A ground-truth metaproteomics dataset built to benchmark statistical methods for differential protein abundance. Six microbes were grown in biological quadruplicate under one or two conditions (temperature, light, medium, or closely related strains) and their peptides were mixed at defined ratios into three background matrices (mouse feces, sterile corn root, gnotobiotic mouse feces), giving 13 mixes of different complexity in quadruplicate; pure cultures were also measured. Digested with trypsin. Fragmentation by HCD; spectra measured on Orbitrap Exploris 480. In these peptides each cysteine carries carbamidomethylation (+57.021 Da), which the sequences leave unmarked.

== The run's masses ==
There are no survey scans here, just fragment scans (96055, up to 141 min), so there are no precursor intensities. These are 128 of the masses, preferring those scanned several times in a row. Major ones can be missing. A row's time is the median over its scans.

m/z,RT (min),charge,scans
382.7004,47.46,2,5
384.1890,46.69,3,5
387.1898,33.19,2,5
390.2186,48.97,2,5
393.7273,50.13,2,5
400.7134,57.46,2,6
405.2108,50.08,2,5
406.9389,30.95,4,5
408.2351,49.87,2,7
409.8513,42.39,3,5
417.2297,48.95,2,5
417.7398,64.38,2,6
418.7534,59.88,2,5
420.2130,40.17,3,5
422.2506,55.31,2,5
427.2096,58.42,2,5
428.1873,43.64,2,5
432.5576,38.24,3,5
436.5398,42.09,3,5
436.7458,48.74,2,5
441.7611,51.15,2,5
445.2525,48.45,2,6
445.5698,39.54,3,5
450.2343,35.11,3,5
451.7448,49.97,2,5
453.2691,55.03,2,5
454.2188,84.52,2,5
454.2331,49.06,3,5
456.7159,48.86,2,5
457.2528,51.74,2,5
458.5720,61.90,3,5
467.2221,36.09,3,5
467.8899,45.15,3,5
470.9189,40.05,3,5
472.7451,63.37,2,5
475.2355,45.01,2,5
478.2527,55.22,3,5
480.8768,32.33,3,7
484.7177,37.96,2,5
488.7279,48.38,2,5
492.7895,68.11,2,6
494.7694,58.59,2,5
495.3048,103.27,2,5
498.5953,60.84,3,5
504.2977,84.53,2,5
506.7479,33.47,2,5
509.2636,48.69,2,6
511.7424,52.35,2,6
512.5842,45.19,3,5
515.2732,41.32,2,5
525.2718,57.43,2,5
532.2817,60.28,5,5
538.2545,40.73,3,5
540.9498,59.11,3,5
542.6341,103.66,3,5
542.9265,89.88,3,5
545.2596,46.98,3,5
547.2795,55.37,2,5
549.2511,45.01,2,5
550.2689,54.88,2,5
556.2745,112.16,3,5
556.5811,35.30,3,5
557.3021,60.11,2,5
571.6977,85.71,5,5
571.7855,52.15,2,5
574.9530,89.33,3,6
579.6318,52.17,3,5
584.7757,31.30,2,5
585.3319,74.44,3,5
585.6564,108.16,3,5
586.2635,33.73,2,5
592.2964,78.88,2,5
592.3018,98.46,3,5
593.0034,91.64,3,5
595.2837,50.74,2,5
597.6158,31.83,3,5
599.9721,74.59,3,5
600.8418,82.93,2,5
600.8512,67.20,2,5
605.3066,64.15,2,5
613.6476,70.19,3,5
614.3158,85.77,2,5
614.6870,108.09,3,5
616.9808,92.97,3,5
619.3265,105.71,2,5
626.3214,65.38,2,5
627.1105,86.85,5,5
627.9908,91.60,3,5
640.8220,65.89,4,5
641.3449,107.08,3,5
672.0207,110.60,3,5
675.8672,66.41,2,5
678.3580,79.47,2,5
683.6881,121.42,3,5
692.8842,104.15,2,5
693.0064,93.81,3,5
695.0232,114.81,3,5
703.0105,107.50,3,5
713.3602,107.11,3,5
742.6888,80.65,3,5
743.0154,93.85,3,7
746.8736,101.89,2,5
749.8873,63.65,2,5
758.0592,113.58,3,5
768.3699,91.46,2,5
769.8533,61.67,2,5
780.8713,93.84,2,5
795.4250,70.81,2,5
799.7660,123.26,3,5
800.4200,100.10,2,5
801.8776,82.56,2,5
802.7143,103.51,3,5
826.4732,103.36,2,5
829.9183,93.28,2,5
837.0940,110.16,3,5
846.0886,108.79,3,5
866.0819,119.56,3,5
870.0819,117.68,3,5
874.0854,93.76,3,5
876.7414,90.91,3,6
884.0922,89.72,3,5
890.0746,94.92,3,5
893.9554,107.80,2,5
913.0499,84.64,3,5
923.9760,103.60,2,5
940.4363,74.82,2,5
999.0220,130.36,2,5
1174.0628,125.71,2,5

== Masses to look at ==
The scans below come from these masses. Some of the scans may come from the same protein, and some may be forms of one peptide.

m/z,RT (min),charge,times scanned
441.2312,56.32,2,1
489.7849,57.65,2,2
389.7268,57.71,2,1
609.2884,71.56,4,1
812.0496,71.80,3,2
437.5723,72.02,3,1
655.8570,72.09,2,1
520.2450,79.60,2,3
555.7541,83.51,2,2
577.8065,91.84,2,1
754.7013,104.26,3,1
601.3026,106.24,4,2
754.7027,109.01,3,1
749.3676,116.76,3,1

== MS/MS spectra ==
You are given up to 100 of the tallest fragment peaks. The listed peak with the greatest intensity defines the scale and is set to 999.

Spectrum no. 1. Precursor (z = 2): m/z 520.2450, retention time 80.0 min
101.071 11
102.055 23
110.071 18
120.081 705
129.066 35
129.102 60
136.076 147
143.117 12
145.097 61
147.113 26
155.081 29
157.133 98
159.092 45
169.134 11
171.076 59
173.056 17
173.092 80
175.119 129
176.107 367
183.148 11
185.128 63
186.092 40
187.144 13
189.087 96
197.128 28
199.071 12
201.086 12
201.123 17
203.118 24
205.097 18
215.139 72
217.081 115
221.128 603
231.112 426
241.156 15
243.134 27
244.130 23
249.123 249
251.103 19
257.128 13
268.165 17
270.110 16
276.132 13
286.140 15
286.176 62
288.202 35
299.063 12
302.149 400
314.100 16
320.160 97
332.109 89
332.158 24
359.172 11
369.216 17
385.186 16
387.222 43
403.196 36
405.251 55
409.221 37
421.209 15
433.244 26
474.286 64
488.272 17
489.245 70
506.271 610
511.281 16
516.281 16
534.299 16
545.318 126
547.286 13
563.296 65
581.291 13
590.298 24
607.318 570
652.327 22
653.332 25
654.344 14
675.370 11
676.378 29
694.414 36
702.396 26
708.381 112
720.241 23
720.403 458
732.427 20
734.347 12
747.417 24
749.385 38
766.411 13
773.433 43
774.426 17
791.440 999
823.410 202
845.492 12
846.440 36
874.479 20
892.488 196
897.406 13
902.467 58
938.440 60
Best hit: TDDYAWLR
Confidence: very likely, 90%
Not ruled out: none
Ions assigned: y6 = 823.410; Imm-Y = 136.076; y1 = 175.119; y4 = 545.318; b2 = 217.081; y5 = 708.381; a2 = 189.087; b3 = 332.109; y3 = 474.286; y7 = 938.440; Imm-W = 159.092; y2 = 288.202; b3-H2O = 314.100; b2-H2O = 199.071
Another precursor seems to contribute: FTALTPSFR (2+), giving b2 = 249.123; b3 = 320.160; y3 = 409.221; b4 = 433.244; y4 = 506.271; y5 = 607.318; y6 = 720.403; y7 = 791.440; y8 = 892.488

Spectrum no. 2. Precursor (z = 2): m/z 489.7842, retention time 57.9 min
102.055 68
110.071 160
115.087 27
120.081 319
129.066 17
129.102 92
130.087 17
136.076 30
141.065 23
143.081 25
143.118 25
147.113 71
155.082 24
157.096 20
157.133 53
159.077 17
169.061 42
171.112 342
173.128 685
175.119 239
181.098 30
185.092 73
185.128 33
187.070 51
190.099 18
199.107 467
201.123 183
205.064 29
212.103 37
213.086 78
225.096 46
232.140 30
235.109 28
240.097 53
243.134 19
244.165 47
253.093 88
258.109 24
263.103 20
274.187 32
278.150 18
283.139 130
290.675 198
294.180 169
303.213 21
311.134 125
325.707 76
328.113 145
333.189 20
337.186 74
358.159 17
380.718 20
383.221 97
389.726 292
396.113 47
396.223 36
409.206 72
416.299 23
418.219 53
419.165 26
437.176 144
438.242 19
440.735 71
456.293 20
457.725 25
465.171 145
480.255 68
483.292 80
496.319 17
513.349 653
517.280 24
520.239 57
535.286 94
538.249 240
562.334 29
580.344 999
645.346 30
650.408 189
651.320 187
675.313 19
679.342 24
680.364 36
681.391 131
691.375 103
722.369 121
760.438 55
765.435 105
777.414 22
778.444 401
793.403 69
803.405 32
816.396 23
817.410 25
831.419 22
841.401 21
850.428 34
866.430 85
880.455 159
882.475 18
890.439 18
Best hit: SLPTPPAAPK
Confidence: near certain, 99%
Not ruled out: none
Ions assigned: y6 = 580.344; a2 = 173.128; y8 = 778.444; y8^2 = 389.726; y6^2 = 290.675; b2 = 201.123; y7 = 681.391; int. PTPPAA = 535.286; y1-H2O = 129.102; y5 = 483.292; int. PPAA = 337.186; y1 = 147.113; y8-H2O = 760.438; y2 = 244.165; y8-H2O^2 = 380.718; y1-NH3 = 130.087
Another precursor seems to contribute: EGAAIEDFK (2+), giving b2 = 187.070; b3 = 258.109; y2 = 294.180; y3 = 409.206; y4 = 538.249; y6 = 722.369; y7 = 793.403; y8 = 850.428

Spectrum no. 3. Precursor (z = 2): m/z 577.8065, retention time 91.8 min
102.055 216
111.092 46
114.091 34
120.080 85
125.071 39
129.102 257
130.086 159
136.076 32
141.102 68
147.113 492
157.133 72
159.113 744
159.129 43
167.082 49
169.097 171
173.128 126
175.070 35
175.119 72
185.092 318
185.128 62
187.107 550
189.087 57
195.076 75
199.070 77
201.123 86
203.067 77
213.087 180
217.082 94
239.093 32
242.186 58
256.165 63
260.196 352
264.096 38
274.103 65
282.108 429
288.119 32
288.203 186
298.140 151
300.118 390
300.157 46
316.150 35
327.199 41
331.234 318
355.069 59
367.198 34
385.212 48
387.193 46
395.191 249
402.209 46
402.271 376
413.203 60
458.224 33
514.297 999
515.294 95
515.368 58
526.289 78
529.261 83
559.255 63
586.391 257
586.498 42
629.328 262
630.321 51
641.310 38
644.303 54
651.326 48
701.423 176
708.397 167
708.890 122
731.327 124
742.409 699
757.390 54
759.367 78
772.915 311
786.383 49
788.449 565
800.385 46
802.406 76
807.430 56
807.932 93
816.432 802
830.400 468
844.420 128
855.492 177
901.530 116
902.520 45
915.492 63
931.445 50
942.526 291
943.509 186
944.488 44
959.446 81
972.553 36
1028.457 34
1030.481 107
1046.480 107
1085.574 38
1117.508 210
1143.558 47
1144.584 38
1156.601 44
Best hit: DPSILDPEIR
Confidence: near certain, 99%
Not ruled out: none
Ions assigned: y4 = 514.297; y6 = 742.409; b3-H2O = 282.108; b3 = 300.118; a2 = 185.092; y8 = 942.526; y5 = 629.328; b4-H2O = 395.191; Imm-E = 102.055; y2 = 288.203; b2 = 213.087; y7 = 855.492; b5 = 526.289; b2-H2O = 195.076; y1 = 175.119; b4 = 413.203; b6 = 641.310
Another precursor seems to contribute: VSEADRTAISDAIAALK (3+), giving y1 = 147.113; b2 = 187.107; y2 = 260.196; b3 = 316.150; y3 = 331.234; y4 = 402.271; y6 = 586.391; y7 = 701.423; b7 = 759.367; y8 = 788.449; b8 = 830.400; y9 = 901.530

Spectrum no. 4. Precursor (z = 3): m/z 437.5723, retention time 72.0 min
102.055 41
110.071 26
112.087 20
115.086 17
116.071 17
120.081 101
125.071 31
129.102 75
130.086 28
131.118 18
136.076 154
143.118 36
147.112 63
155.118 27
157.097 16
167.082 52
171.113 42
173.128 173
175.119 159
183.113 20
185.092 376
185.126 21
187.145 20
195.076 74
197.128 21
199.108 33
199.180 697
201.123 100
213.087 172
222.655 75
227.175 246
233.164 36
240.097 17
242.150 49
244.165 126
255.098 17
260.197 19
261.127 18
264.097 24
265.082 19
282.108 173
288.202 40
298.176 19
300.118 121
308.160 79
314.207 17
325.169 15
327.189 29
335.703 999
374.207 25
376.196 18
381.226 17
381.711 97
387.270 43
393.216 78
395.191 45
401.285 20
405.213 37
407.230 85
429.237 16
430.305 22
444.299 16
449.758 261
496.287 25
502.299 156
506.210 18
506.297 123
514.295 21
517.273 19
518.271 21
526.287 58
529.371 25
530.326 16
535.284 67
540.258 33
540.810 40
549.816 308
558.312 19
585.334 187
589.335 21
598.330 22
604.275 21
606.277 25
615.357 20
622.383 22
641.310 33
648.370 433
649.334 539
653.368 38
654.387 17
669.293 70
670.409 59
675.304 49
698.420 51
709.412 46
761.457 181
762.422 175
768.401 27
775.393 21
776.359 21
Compared with scan 3, this peptide measures about 156.10 Da heavier. The peaks in common include that scan's b2, b3, b5, b6 and y1. Moved by the same mass: that scan's y2 to 444.299 (y3 here).
Best hit: DPSILDPEIRR
Confidence: near certain, 99%
Not ruled out: none
Ions assigned: y5^2 = 335.703; a2 = 185.092; y9^2 = 549.816; y7^2 = 449.758; b3-H2O = 282.108; b2 = 213.087; y1 = 175.119; y8^2 = 506.297; b3 = 300.118; y6^2 = 393.216; y3^2 = 222.655; b2-H2O = 195.076; b5 = 526.287; b4-H2O = 395.191; Imm-E = 102.055; y9-H2O^2 = 540.810; y5-NH3 = 653.368; b6 = 641.310; y5-NH3^2 = 327.189; y6-NH3 = 768.401; int. PEIR = 496.287; y10-H2O^2 = 589.335; Imm-R-NH3 = 112.087; int. PSI = 298.176; int. SIL = 314.207; int. SILD = 429.237; y3 = 444.299

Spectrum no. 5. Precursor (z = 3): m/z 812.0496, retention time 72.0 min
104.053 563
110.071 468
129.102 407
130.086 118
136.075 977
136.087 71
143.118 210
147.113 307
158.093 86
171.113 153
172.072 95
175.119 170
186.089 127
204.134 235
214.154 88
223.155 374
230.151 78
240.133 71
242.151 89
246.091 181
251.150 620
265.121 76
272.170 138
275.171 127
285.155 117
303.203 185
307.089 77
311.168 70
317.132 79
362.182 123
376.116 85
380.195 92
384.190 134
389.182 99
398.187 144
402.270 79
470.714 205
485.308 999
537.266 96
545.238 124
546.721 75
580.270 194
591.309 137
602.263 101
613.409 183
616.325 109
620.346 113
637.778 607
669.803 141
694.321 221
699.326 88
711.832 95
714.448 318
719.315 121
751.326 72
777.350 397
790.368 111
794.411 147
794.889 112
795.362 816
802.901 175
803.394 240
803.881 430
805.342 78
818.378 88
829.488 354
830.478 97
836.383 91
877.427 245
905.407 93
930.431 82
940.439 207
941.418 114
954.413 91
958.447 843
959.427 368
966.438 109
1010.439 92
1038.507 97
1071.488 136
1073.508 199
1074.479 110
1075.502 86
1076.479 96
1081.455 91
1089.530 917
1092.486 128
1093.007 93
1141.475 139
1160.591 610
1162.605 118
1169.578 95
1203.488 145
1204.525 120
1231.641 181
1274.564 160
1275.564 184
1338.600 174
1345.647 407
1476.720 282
Best hit: HLEAENTYMNAAMEDTKPLQK
Confidence: near certain, 99%
Not ruled out: none
Ions assigned: y4 = 485.308; Imm-Y = 136.075; b7 = 795.362; b2 = 251.150; y10 = 1160.591; b11^2 = 637.778; Imm-M = 104.053; Imm-H = 110.071; y1-H2O = 129.102; b7-H2O = 777.350; a2 = 223.155; y7 = 829.488; y6 = 714.448; y1 = 147.113; y13 = 1476.720; b6 = 694.321; b8-H2O^2 = 470.714; b5 = 580.270; b11 M+1 = 1275.564; y5 = 613.409; int. MN = 246.091; y11 = 1231.641; b11 = 1274.564; b10 = 1203.488; b7^2 = 398.187; b19-H2O^2 = 1071.488; y19^2 = 1092.486; y2 = 275.171; int. NA = 186.089; b9^2 = 545.238; b3-H2O = 362.182; y1-NH3 = 130.086; b8-NH3 = 941.418; y11^2 = 616.325; b10^2 = 602.263; b7-H2O^2 = 389.182; b3 = 380.195; int. LQ = 242.151; int. LQ-CO = 214.154; int. NA-CO = 158.093; int. MED = 376.116; int. TK = 230.151

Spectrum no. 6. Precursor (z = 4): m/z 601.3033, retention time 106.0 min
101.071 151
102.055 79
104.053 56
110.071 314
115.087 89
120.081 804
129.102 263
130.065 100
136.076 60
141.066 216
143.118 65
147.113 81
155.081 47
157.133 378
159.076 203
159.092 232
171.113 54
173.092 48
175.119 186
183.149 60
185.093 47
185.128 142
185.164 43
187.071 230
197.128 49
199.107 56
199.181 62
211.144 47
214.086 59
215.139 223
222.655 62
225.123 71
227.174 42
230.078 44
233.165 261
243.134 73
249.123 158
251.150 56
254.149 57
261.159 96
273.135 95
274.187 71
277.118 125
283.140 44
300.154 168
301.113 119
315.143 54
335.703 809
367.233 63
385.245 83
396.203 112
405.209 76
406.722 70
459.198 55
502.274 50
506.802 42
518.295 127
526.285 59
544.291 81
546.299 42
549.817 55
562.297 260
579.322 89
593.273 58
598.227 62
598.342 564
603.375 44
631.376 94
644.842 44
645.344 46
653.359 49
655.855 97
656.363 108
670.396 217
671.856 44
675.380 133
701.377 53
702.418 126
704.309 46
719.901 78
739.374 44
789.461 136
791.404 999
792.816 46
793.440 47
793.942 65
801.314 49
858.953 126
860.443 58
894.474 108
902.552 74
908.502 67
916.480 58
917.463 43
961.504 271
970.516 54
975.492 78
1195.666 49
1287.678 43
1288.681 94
Compared with scan 4, this peptide measures about 1091.49 Da heavier. Shared peaks include scan 4's y1, y3^2, y5^2 and y9^2.
Best hit: ADNWQAMFKDPSILDPEIRR
Confidence: near certain, 99%
Not ruled out: none
Ions assigned: y5^2 = 335.703; Imm-F = 120.081; y10^2 = 598.342; Imm-W = 159.092; b2 = 187.071; y5 = 670.396; a2 = 159.076; y1 = 175.119; Imm-Q = 101.071; y14^2 = 858.953; b3 = 301.113; y11^2 M+1 = 656.363; y15^2 = 894.474; y11^2 = 655.855; Imm-E = 102.055; y12^2 = 719.901; y13^2 M+1 = 793.942; b5-NH3 = 598.227; y3^2 = 222.655; int. PSILD = 526.285; Imm-M = 104.053; y9^2 = 549.817; y10 = 1195.666; y13^2 = 793.440; y18^3 = 739.374

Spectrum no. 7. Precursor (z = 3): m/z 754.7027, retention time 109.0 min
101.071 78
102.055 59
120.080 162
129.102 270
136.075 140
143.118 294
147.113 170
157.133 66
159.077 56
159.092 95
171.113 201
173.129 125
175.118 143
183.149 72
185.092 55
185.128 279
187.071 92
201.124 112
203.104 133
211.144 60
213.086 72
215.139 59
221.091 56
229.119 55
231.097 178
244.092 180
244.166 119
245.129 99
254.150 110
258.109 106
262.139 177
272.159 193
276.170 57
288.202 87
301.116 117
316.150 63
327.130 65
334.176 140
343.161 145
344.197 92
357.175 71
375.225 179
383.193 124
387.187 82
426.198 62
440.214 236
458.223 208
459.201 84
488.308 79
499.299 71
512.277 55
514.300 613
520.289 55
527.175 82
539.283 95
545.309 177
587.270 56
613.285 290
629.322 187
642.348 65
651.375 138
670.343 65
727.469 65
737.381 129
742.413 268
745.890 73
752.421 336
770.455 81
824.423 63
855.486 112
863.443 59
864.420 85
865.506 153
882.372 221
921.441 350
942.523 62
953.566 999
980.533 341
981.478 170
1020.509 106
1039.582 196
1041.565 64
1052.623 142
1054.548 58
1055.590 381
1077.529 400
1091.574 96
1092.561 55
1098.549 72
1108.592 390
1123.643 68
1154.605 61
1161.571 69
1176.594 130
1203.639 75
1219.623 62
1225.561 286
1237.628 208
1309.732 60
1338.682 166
Compared with scan 6, this peptide measures about 140.10 Da lighter. Shared peaks include that scan's b2, b3 and y1. Shifted by that mass, divided by the ion's charge: scan 6's y15^2 to 824.423 (y14^2 here).
Best hit: ADNWQAM[+15.9949]FKDPSILDPEIR
Confidence: near certain, 99%
Not ruled out: none
Ions assigned: y4 = 514.300; y6 = 742.413; y9 = 1039.582; y5 = 629.322; y16^2 = 981.478; Imm-F = 120.080; y1 = 175.118; b3 = 301.116; y7 = 855.486; Imm-W = 159.092; b2 = 187.071; y2 = 288.202; Imm-Q = 101.071; y14^2 = 824.423; y8 = 942.523; y10 = 1154.605; Imm-E = 102.055; a2 = 159.077; y9^2 = 520.289
Another precursor seems to contribute: GLTEQDITYLLDK (2+), giving y1 = 147.113; b2 = 171.113; y2 = 262.139; b3 = 272.159; y3 = 375.225; y4 = 488.308; y6 = 752.421; y7 = 865.506; y8 = 980.533; y9 = 1108.592; y10 = 1237.628; y11 = 1338.682

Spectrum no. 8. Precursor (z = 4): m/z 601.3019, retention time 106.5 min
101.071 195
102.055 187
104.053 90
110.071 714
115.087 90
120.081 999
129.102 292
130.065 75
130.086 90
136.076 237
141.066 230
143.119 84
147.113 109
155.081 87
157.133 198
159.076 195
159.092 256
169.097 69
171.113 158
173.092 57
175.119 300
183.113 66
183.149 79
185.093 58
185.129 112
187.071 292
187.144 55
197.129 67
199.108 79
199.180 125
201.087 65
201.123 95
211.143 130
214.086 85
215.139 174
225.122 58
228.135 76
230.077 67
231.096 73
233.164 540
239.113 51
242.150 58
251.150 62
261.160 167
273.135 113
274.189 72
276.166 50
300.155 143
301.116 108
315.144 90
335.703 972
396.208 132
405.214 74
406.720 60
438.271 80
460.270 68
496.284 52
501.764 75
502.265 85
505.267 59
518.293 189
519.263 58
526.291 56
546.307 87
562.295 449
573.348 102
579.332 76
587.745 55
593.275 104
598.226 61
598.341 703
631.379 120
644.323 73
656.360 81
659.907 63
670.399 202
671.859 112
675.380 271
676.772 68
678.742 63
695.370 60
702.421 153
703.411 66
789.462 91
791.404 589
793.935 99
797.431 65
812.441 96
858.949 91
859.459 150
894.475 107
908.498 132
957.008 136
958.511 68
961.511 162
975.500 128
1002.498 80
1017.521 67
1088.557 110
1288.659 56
The same precursor as scan 6 and at about the same time. Shared peaks include scan 6's b2, b3, y1, y5, y5^2, y10^2, y14^2 and y15^2.
Best hit: ADNWQAMFKDPSILDPEIRR
Confidence: very likely, 90%
Not ruled out: none
Ions assigned: Imm-F = 120.081; y5^2 = 335.703; y10^2 = 598.341; y1 = 175.119; b2 = 187.071; Imm-W = 159.092; y5 = 670.399; a2 = 159.076; Imm-Q = 101.071; Imm-E = 102.055; b3 = 301.116; y15^2 = 894.475; y4 = 573.348; y14^2 = 858.949; Imm-M = 104.053; y16^2 = 958.511; b5-NH3 = 598.226; int. PSILD = 526.291; int. PEIR = 496.284

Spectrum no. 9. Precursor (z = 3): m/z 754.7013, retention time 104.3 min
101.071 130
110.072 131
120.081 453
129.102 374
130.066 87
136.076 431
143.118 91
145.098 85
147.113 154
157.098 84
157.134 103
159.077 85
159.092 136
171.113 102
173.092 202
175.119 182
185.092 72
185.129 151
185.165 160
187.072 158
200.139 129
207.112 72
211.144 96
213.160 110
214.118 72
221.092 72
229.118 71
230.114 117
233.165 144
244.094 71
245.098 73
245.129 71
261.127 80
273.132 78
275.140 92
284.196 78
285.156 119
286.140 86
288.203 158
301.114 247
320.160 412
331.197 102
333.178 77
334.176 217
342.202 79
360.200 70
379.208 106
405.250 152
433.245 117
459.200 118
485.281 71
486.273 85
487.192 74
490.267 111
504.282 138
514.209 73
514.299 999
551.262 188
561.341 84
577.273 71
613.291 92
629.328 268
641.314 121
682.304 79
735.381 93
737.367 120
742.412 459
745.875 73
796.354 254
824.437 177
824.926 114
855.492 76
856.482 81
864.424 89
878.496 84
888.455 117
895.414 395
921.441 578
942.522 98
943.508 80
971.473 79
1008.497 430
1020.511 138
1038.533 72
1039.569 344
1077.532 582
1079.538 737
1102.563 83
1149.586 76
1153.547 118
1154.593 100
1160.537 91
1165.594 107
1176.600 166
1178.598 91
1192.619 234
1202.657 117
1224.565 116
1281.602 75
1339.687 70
Same precursor as scan 7, but 5 min earlier. Recurring here: that scan's y4, y5, y6, y7, y8, y9, y10 and y14^2.
Best hit: ADNWQAM[+15.9949]FKDPSILDPEIR
Confidence: near certain, 99%
Not ruled out: none
Ions assigned: y4 = 514.299; y6 = 742.412; Imm-F = 120.081; y9 = 1039.569; y5 = 629.328; b3 = 301.114; y1 = 175.119; y14^2 = 824.437; y2 = 288.203; b2 = 187.072; Imm-W = 159.092; Imm-Q = 101.071; a4 = 459.200; y15^2 = 888.455; y10 = 1154.593; y8 = 942.522; a2 = 159.077; int. ILD = 342.202; y7 = 855.492; b4 = 487.192; y17^2 = 1038.533
Another precursor seems to contribute: YGIVGVGEAIGDGFR (2+), giving b2 = 221.092; b3 = 334.176; y3 = 379.208; b4 = 433.245; b5 = 490.267; y5 = 551.262; y7 = 735.381; y8 = 864.424; y9 = 921.441; y10 = 1020.511; y11 = 1077.532; y12 = 1176.600

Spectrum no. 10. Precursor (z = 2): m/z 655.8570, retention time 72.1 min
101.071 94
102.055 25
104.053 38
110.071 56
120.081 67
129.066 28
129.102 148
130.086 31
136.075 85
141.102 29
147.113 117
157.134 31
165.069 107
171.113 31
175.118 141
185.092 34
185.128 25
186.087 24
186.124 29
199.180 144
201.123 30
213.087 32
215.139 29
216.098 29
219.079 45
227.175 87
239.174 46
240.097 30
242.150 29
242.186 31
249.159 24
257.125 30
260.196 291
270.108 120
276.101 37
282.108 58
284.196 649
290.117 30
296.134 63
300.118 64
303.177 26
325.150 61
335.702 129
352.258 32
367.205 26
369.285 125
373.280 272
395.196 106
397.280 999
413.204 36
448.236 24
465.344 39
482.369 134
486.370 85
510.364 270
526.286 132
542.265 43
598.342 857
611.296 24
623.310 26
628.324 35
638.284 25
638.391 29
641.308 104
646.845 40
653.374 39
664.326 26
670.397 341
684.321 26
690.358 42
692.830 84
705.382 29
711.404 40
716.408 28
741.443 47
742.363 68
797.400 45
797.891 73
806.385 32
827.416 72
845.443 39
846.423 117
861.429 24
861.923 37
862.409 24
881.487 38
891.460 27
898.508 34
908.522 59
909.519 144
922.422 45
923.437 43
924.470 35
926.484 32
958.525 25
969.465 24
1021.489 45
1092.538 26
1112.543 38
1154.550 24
Same neutral mass as scan 4, in a different charge state and at about the same time. Recurring here: scan 4's b2, b3, b5, b6, y1 and y5^2.
Best hit: DPSILDPEIRR
Confidence: near certain, 99%
Not ruled out: none
Ions assigned: y10^2 = 598.342; y5 = 670.397; y1 = 175.118; b5 = 526.286; y5^2 = 335.702; b6 = 641.308; b3 = 300.118; b3-H2O = 282.108; precursor-H2O^2 = 646.845; y5-NH3 = 653.374; y7-NH3 = 881.487; b4 = 413.204; y7 = 898.508; a2 = 185.092; b2 = 213.087; Imm-E = 102.055

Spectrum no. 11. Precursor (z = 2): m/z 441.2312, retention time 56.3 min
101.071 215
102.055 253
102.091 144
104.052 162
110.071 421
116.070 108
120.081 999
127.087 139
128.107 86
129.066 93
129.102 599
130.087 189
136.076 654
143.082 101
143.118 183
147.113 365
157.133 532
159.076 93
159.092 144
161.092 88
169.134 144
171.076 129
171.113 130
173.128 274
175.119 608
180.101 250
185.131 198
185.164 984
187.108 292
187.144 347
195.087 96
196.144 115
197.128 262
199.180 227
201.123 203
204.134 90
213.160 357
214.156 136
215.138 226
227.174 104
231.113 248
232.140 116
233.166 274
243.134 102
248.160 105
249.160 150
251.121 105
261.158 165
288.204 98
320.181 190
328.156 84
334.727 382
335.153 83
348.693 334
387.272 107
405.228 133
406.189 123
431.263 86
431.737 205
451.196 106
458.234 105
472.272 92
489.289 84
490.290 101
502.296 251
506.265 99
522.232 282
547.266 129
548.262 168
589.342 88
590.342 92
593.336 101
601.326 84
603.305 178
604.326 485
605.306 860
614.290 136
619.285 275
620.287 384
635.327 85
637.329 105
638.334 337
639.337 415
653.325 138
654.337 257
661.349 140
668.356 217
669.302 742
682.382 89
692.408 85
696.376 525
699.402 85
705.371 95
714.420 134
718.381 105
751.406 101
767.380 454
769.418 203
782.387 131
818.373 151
Best hit: VLFAEM[+15.9949]R
Confidence: very likely, 95%
Not ruled out: none
Ions assigned: Imm-F = 120.081; a2 = 185.164; y5-CH4SO = 605.306; y5 = 669.302; y1 = 175.119; b2 = 213.160; y4 = 522.232; Imm-E = 102.055; Imm-M = 104.052; y6 = 782.387; y3 = 451.196; y4-CH4SO = 458.234; b4 = 431.263; y5^2 = 335.153

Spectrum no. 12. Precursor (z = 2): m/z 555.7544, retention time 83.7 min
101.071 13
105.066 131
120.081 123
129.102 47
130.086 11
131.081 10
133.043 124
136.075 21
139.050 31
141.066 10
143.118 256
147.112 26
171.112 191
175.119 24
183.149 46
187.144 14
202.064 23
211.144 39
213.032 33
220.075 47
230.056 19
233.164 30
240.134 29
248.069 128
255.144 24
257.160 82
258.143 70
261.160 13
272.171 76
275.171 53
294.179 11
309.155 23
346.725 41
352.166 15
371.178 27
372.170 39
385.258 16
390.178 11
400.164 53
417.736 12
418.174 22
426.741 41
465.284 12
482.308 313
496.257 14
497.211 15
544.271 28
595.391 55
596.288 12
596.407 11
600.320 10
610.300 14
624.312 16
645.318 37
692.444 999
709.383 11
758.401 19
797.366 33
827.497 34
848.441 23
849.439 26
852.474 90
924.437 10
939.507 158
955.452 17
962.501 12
Best hit: ADNWQAMFK
Confidence: very likely, 90%
Not ruled out: none
Ions assigned: Imm-F = 120.081; y1-H2O = 129.102; y1 = 147.112; y5 = 624.312; y4 = 496.257; Imm-Q = 101.071; y2 = 294.179; y1-NH3 = 130.086; y7 = 924.437
Another precursor seems to contribute: GLSCPLPLPR (2+), giving b2 = 171.112; y1 = 175.119; b3 = 258.143; y2 = 272.171; y3 = 385.258; b4 = 418.174; y4 = 482.308; y5 = 595.391; y6 = 692.444; y7 = 852.474; y8 = 939.507

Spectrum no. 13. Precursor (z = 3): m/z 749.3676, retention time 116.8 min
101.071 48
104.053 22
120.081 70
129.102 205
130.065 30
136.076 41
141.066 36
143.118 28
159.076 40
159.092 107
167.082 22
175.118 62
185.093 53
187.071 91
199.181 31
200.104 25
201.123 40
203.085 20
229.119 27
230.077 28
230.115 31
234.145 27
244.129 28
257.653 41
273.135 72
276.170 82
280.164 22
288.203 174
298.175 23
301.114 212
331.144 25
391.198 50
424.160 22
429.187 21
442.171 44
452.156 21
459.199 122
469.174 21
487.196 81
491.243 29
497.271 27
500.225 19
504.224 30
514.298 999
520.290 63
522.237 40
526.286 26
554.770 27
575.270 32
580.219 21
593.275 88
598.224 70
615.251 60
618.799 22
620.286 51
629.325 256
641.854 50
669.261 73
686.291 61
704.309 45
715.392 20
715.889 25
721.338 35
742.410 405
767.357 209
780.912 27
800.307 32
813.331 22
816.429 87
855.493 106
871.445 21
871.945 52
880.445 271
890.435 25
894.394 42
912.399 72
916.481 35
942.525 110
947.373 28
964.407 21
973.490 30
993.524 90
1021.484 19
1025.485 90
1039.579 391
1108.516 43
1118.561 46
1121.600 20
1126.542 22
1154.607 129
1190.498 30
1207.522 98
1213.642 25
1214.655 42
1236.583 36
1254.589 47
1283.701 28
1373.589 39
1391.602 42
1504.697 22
Against scan 9, the neutral mass is about 16.00 Da lighter. The peaks in common include that scan's y2, y4, y5, y6, y7, y8, y9 and y10. Shifted by that mass, divided by the ion's charge: scan 9's y14^2 to 816.429, y15^2 to 880.445.
Best hit: ADNWQAMFKDPSILDPEIR
Confidence: near certain, 99%
Not ruled out: none
Ions assigned: y4 = 514.298; y6 = 742.410; y9 = 1039.579; y15^2 = 880.445; y5 = 629.325; b3 = 301.114; y2 = 288.203; y10 = 1154.607; a4 = 459.199; y8 = 942.525; Imm-W = 159.092; y7 = 855.493; b10 = 1207.522; b2 = 187.071; y14^2 = 816.429; int. FK = 276.170; b4 = 487.196; b6-NH3 = 669.261; b5-NH3 = 598.224; Imm-F = 120.081; y9^2 = 520.290; y1 = 175.118; b6 = 686.291; b5 = 615.251; int. PS = 185.093; y15-NH3^2 = 871.945; y11^2 = 641.854; int. FKD = 391.198; Imm-Q = 101.071; b12 = 1391.602; y4^2 = 257.653; a2 = 159.076; int. SI = 201.123; int. MFKD = 522.237; b12-H2O = 1373.589; b7-NH3 = 800.307; b10-NH3 = 1190.498; y16^2 = 973.490; int. DN = 230.077; b8-NH3 = 947.373; int. KD = 244.129; y13^2 = 780.912; y4-NH3 = 497.271; int. LD = 229.119; int. PSILD = 526.286; int. QA = 200.104; int. QAM = 331.144; y12^2 M+1 = 715.889; int. PSI = 298.175; int. PS-H2O = 167.082; Imm-M = 104.053; int. PSI-H2O = 280.164; b13 = 1504.697; int. NWQ = 429.187; b8 = 964.407; y15-H2O^2 = 871.445; int. AM = 203.085; y12^2 = 715.392; int. NWQA = 500.225
Another precursor seems to contribute: SGDDITHSVLTQIIFEQESK (3+), giving y2 = 234.145; y4 = 491.243; y5 = 620.286; y6 = 767.357; b8 = 813.331; b9 = 912.399; y8 = 993.524; b10 = 1025.485; b11 = 1126.542; b12 = 1254.589

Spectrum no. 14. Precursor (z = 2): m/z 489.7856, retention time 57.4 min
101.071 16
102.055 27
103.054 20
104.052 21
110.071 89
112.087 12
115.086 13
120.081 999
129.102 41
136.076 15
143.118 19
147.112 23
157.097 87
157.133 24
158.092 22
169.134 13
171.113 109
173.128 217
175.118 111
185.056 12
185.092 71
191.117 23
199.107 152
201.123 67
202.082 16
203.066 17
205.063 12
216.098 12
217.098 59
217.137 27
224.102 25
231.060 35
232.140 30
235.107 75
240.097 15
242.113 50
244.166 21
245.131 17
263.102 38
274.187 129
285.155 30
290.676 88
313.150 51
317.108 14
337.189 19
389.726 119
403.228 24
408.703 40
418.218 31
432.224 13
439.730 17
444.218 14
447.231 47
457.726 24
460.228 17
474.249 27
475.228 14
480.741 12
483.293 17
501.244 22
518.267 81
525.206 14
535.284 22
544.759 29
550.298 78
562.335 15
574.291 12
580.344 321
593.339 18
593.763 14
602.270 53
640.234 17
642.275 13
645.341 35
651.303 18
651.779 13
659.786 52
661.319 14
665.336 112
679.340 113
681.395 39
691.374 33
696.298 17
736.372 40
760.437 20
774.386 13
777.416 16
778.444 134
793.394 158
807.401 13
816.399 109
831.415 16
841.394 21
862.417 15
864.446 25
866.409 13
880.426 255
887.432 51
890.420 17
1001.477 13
Same precursor as scan 2 and at about the same time. Shared peaks include that scan's y1, y2, y5, y6, y6^2, y7, y8 and y8^2.
Best hit: SLPTPPAAPK
Confidence: near certain, 99%
Not ruled out: none
Ions assigned: y6 = 580.344; a2 = 173.128; y8 = 778.444; y8^2 = 389.726; y6^2 = 290.676; b2 = 201.123; y1-H2O = 129.102; y7 = 681.395; y1 = 147.112; y2 = 244.166; y8-H2O = 760.437; y5 = 483.293
Another precursor seems to contribute: FDDSNAHEFEVR (3+), giving y1 = 175.118; b2 = 263.102; y2 = 274.187; y3 = 403.228; y4 = 550.298; y5 = 679.340; y6 = 816.399; y7 = 887.432; y8 = 1001.477

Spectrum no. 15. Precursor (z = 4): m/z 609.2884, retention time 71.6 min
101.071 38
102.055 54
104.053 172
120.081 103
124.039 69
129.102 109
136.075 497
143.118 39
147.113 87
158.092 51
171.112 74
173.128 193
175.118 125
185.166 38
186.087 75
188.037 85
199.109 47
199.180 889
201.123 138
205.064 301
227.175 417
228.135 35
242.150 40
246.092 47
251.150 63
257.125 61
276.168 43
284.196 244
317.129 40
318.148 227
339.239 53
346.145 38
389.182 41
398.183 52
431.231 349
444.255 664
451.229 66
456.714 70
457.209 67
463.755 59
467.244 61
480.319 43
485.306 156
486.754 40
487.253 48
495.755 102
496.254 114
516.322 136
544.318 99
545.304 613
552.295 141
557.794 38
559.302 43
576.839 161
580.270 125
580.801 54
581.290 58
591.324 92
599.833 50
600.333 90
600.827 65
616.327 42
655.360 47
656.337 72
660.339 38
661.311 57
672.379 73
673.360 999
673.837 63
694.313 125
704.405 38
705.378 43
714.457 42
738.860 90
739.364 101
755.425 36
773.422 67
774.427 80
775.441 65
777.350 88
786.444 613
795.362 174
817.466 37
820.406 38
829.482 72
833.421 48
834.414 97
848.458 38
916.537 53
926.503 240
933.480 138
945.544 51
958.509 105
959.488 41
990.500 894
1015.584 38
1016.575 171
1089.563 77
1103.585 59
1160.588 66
The same neutral mass as scan 5, in a different charge state and at about the same time. The peaks in common include that scan's b7, b7^2, y1, y4, y6, y7, y10 and y11^2.
Best hit: HLEAENTYMNAAMEDTKPLQK
Confidence: near certain, 99%
Not ruled out: none
Ions assigned: Imm-Y = 136.075; b7 = 795.362; Imm-M = 104.053; y4 = 485.306; b6 = 694.313; b5 = 580.270; y1-H2O = 129.102; y8 = 958.509; y13^2 M+1 = 739.364; y13^2 = 738.860; b7-H2O = 777.350; y1 = 147.113; y9 = 1089.563; y7 = 829.482; y10 = 1160.588; b4 = 451.229; b2 = 251.150; Imm-E = 102.055; y10^2 = 580.801; b7^2 = 398.183; y6 = 714.457; y11^2 = 616.327; b7-H2O^2 = 389.182; y14^2 = 820.406; Imm-Q = 101.071
Another precursor seems to contribute: LLGM[+15.9949]IQTPATR (2+), giving y1 = 175.118; b2 = 227.175; y2 = 276.168; b3 = 284.196; b4 = 431.231; y4 = 444.255; b5 = 544.318; y5 = 545.304; y6 = 673.360; b7 = 773.422; y7 = 786.444; y8 = 933.480; y9 = 990.500; y10 = 1103.585

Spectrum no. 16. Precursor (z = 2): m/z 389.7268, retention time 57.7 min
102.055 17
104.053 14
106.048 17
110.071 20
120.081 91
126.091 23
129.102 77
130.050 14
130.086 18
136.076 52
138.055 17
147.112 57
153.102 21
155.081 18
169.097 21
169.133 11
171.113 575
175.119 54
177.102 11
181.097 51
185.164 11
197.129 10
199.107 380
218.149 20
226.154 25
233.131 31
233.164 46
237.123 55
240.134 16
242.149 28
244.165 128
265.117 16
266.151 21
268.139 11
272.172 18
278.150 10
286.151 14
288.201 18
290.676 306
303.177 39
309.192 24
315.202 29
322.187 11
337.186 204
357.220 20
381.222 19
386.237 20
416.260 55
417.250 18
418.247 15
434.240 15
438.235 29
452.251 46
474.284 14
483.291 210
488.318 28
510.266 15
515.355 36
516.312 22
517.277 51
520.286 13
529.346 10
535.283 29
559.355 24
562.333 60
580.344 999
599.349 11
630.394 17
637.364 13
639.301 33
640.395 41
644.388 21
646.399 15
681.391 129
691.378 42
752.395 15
Relative to scan 2, this peptide measures about 200.11 Da lighter. Recurring here: that scan's y1, y2, y5, y6, y6^2 and y7.
Best hit: PTPPAAPK
Confidence: near certain, 99%
Not ruled out: none
Ions assigned: y6 = 580.344; a2 = 171.113; b2 = 199.107; y6^2 = 290.676; y5 = 483.291; int. PPAA = 337.186; y7 = 681.391; y2 = 244.165; y1-H2O = 129.102; y1 = 147.112; b2-H2O = 181.097; b6-H2O = 517.277; y3 = 315.202; b6 = 535.283; y5^2 = 242.149; y2-H2O = 226.154; int. PPA = 266.151; int. PA = 169.097; y4 = 386.237; y1-NH3 = 130.086; int. PAA = 240.134; int. PPAAP = 434.240; b3-H2O = 278.150

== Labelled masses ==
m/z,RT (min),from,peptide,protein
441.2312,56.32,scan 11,VLFAEM[+15.9949]R,ptrB
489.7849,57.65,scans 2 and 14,SLPTPPAAPK,ptrB
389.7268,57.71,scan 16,PTPPAAPK,ptrB
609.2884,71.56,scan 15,HLEAENTYMNAAMEDTKPLQK,ptrB
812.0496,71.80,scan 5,HLEAENTYMNAAMEDTKPLQK,ptrB
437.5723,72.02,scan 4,DPSILDPEIRR,ptrB
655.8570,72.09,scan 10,DPSILDPEIRR,ptrB
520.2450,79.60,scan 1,TDDYAWLR,ptrB
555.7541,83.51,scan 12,ADNWQAMFK,ptrB
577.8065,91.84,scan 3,DPSILDPEIR,ptrB
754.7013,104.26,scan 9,ADNWQAM[+15.9949]FKDPSILDPEIR,ptrB
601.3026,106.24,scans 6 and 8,ADNWQAMFKDPSILDPEIRR,ptrB
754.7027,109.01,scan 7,ADNWQAM[+15.9949]FKDPSILDPEIR,ptrB
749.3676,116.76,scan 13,ADNWQAMFKDPSILDPEIR,ptrB

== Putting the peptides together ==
- Scans 1, 2, 3, 4, 5, 6, 7, 8, 9, 10, 11, 12, 13, 14, 15 and 16: 10 peptides of Protease II (ptrB, Q1MJK3, Rhizobium johnstonii). These scans cover residues 6-15 and 28-83 of its 702 residues.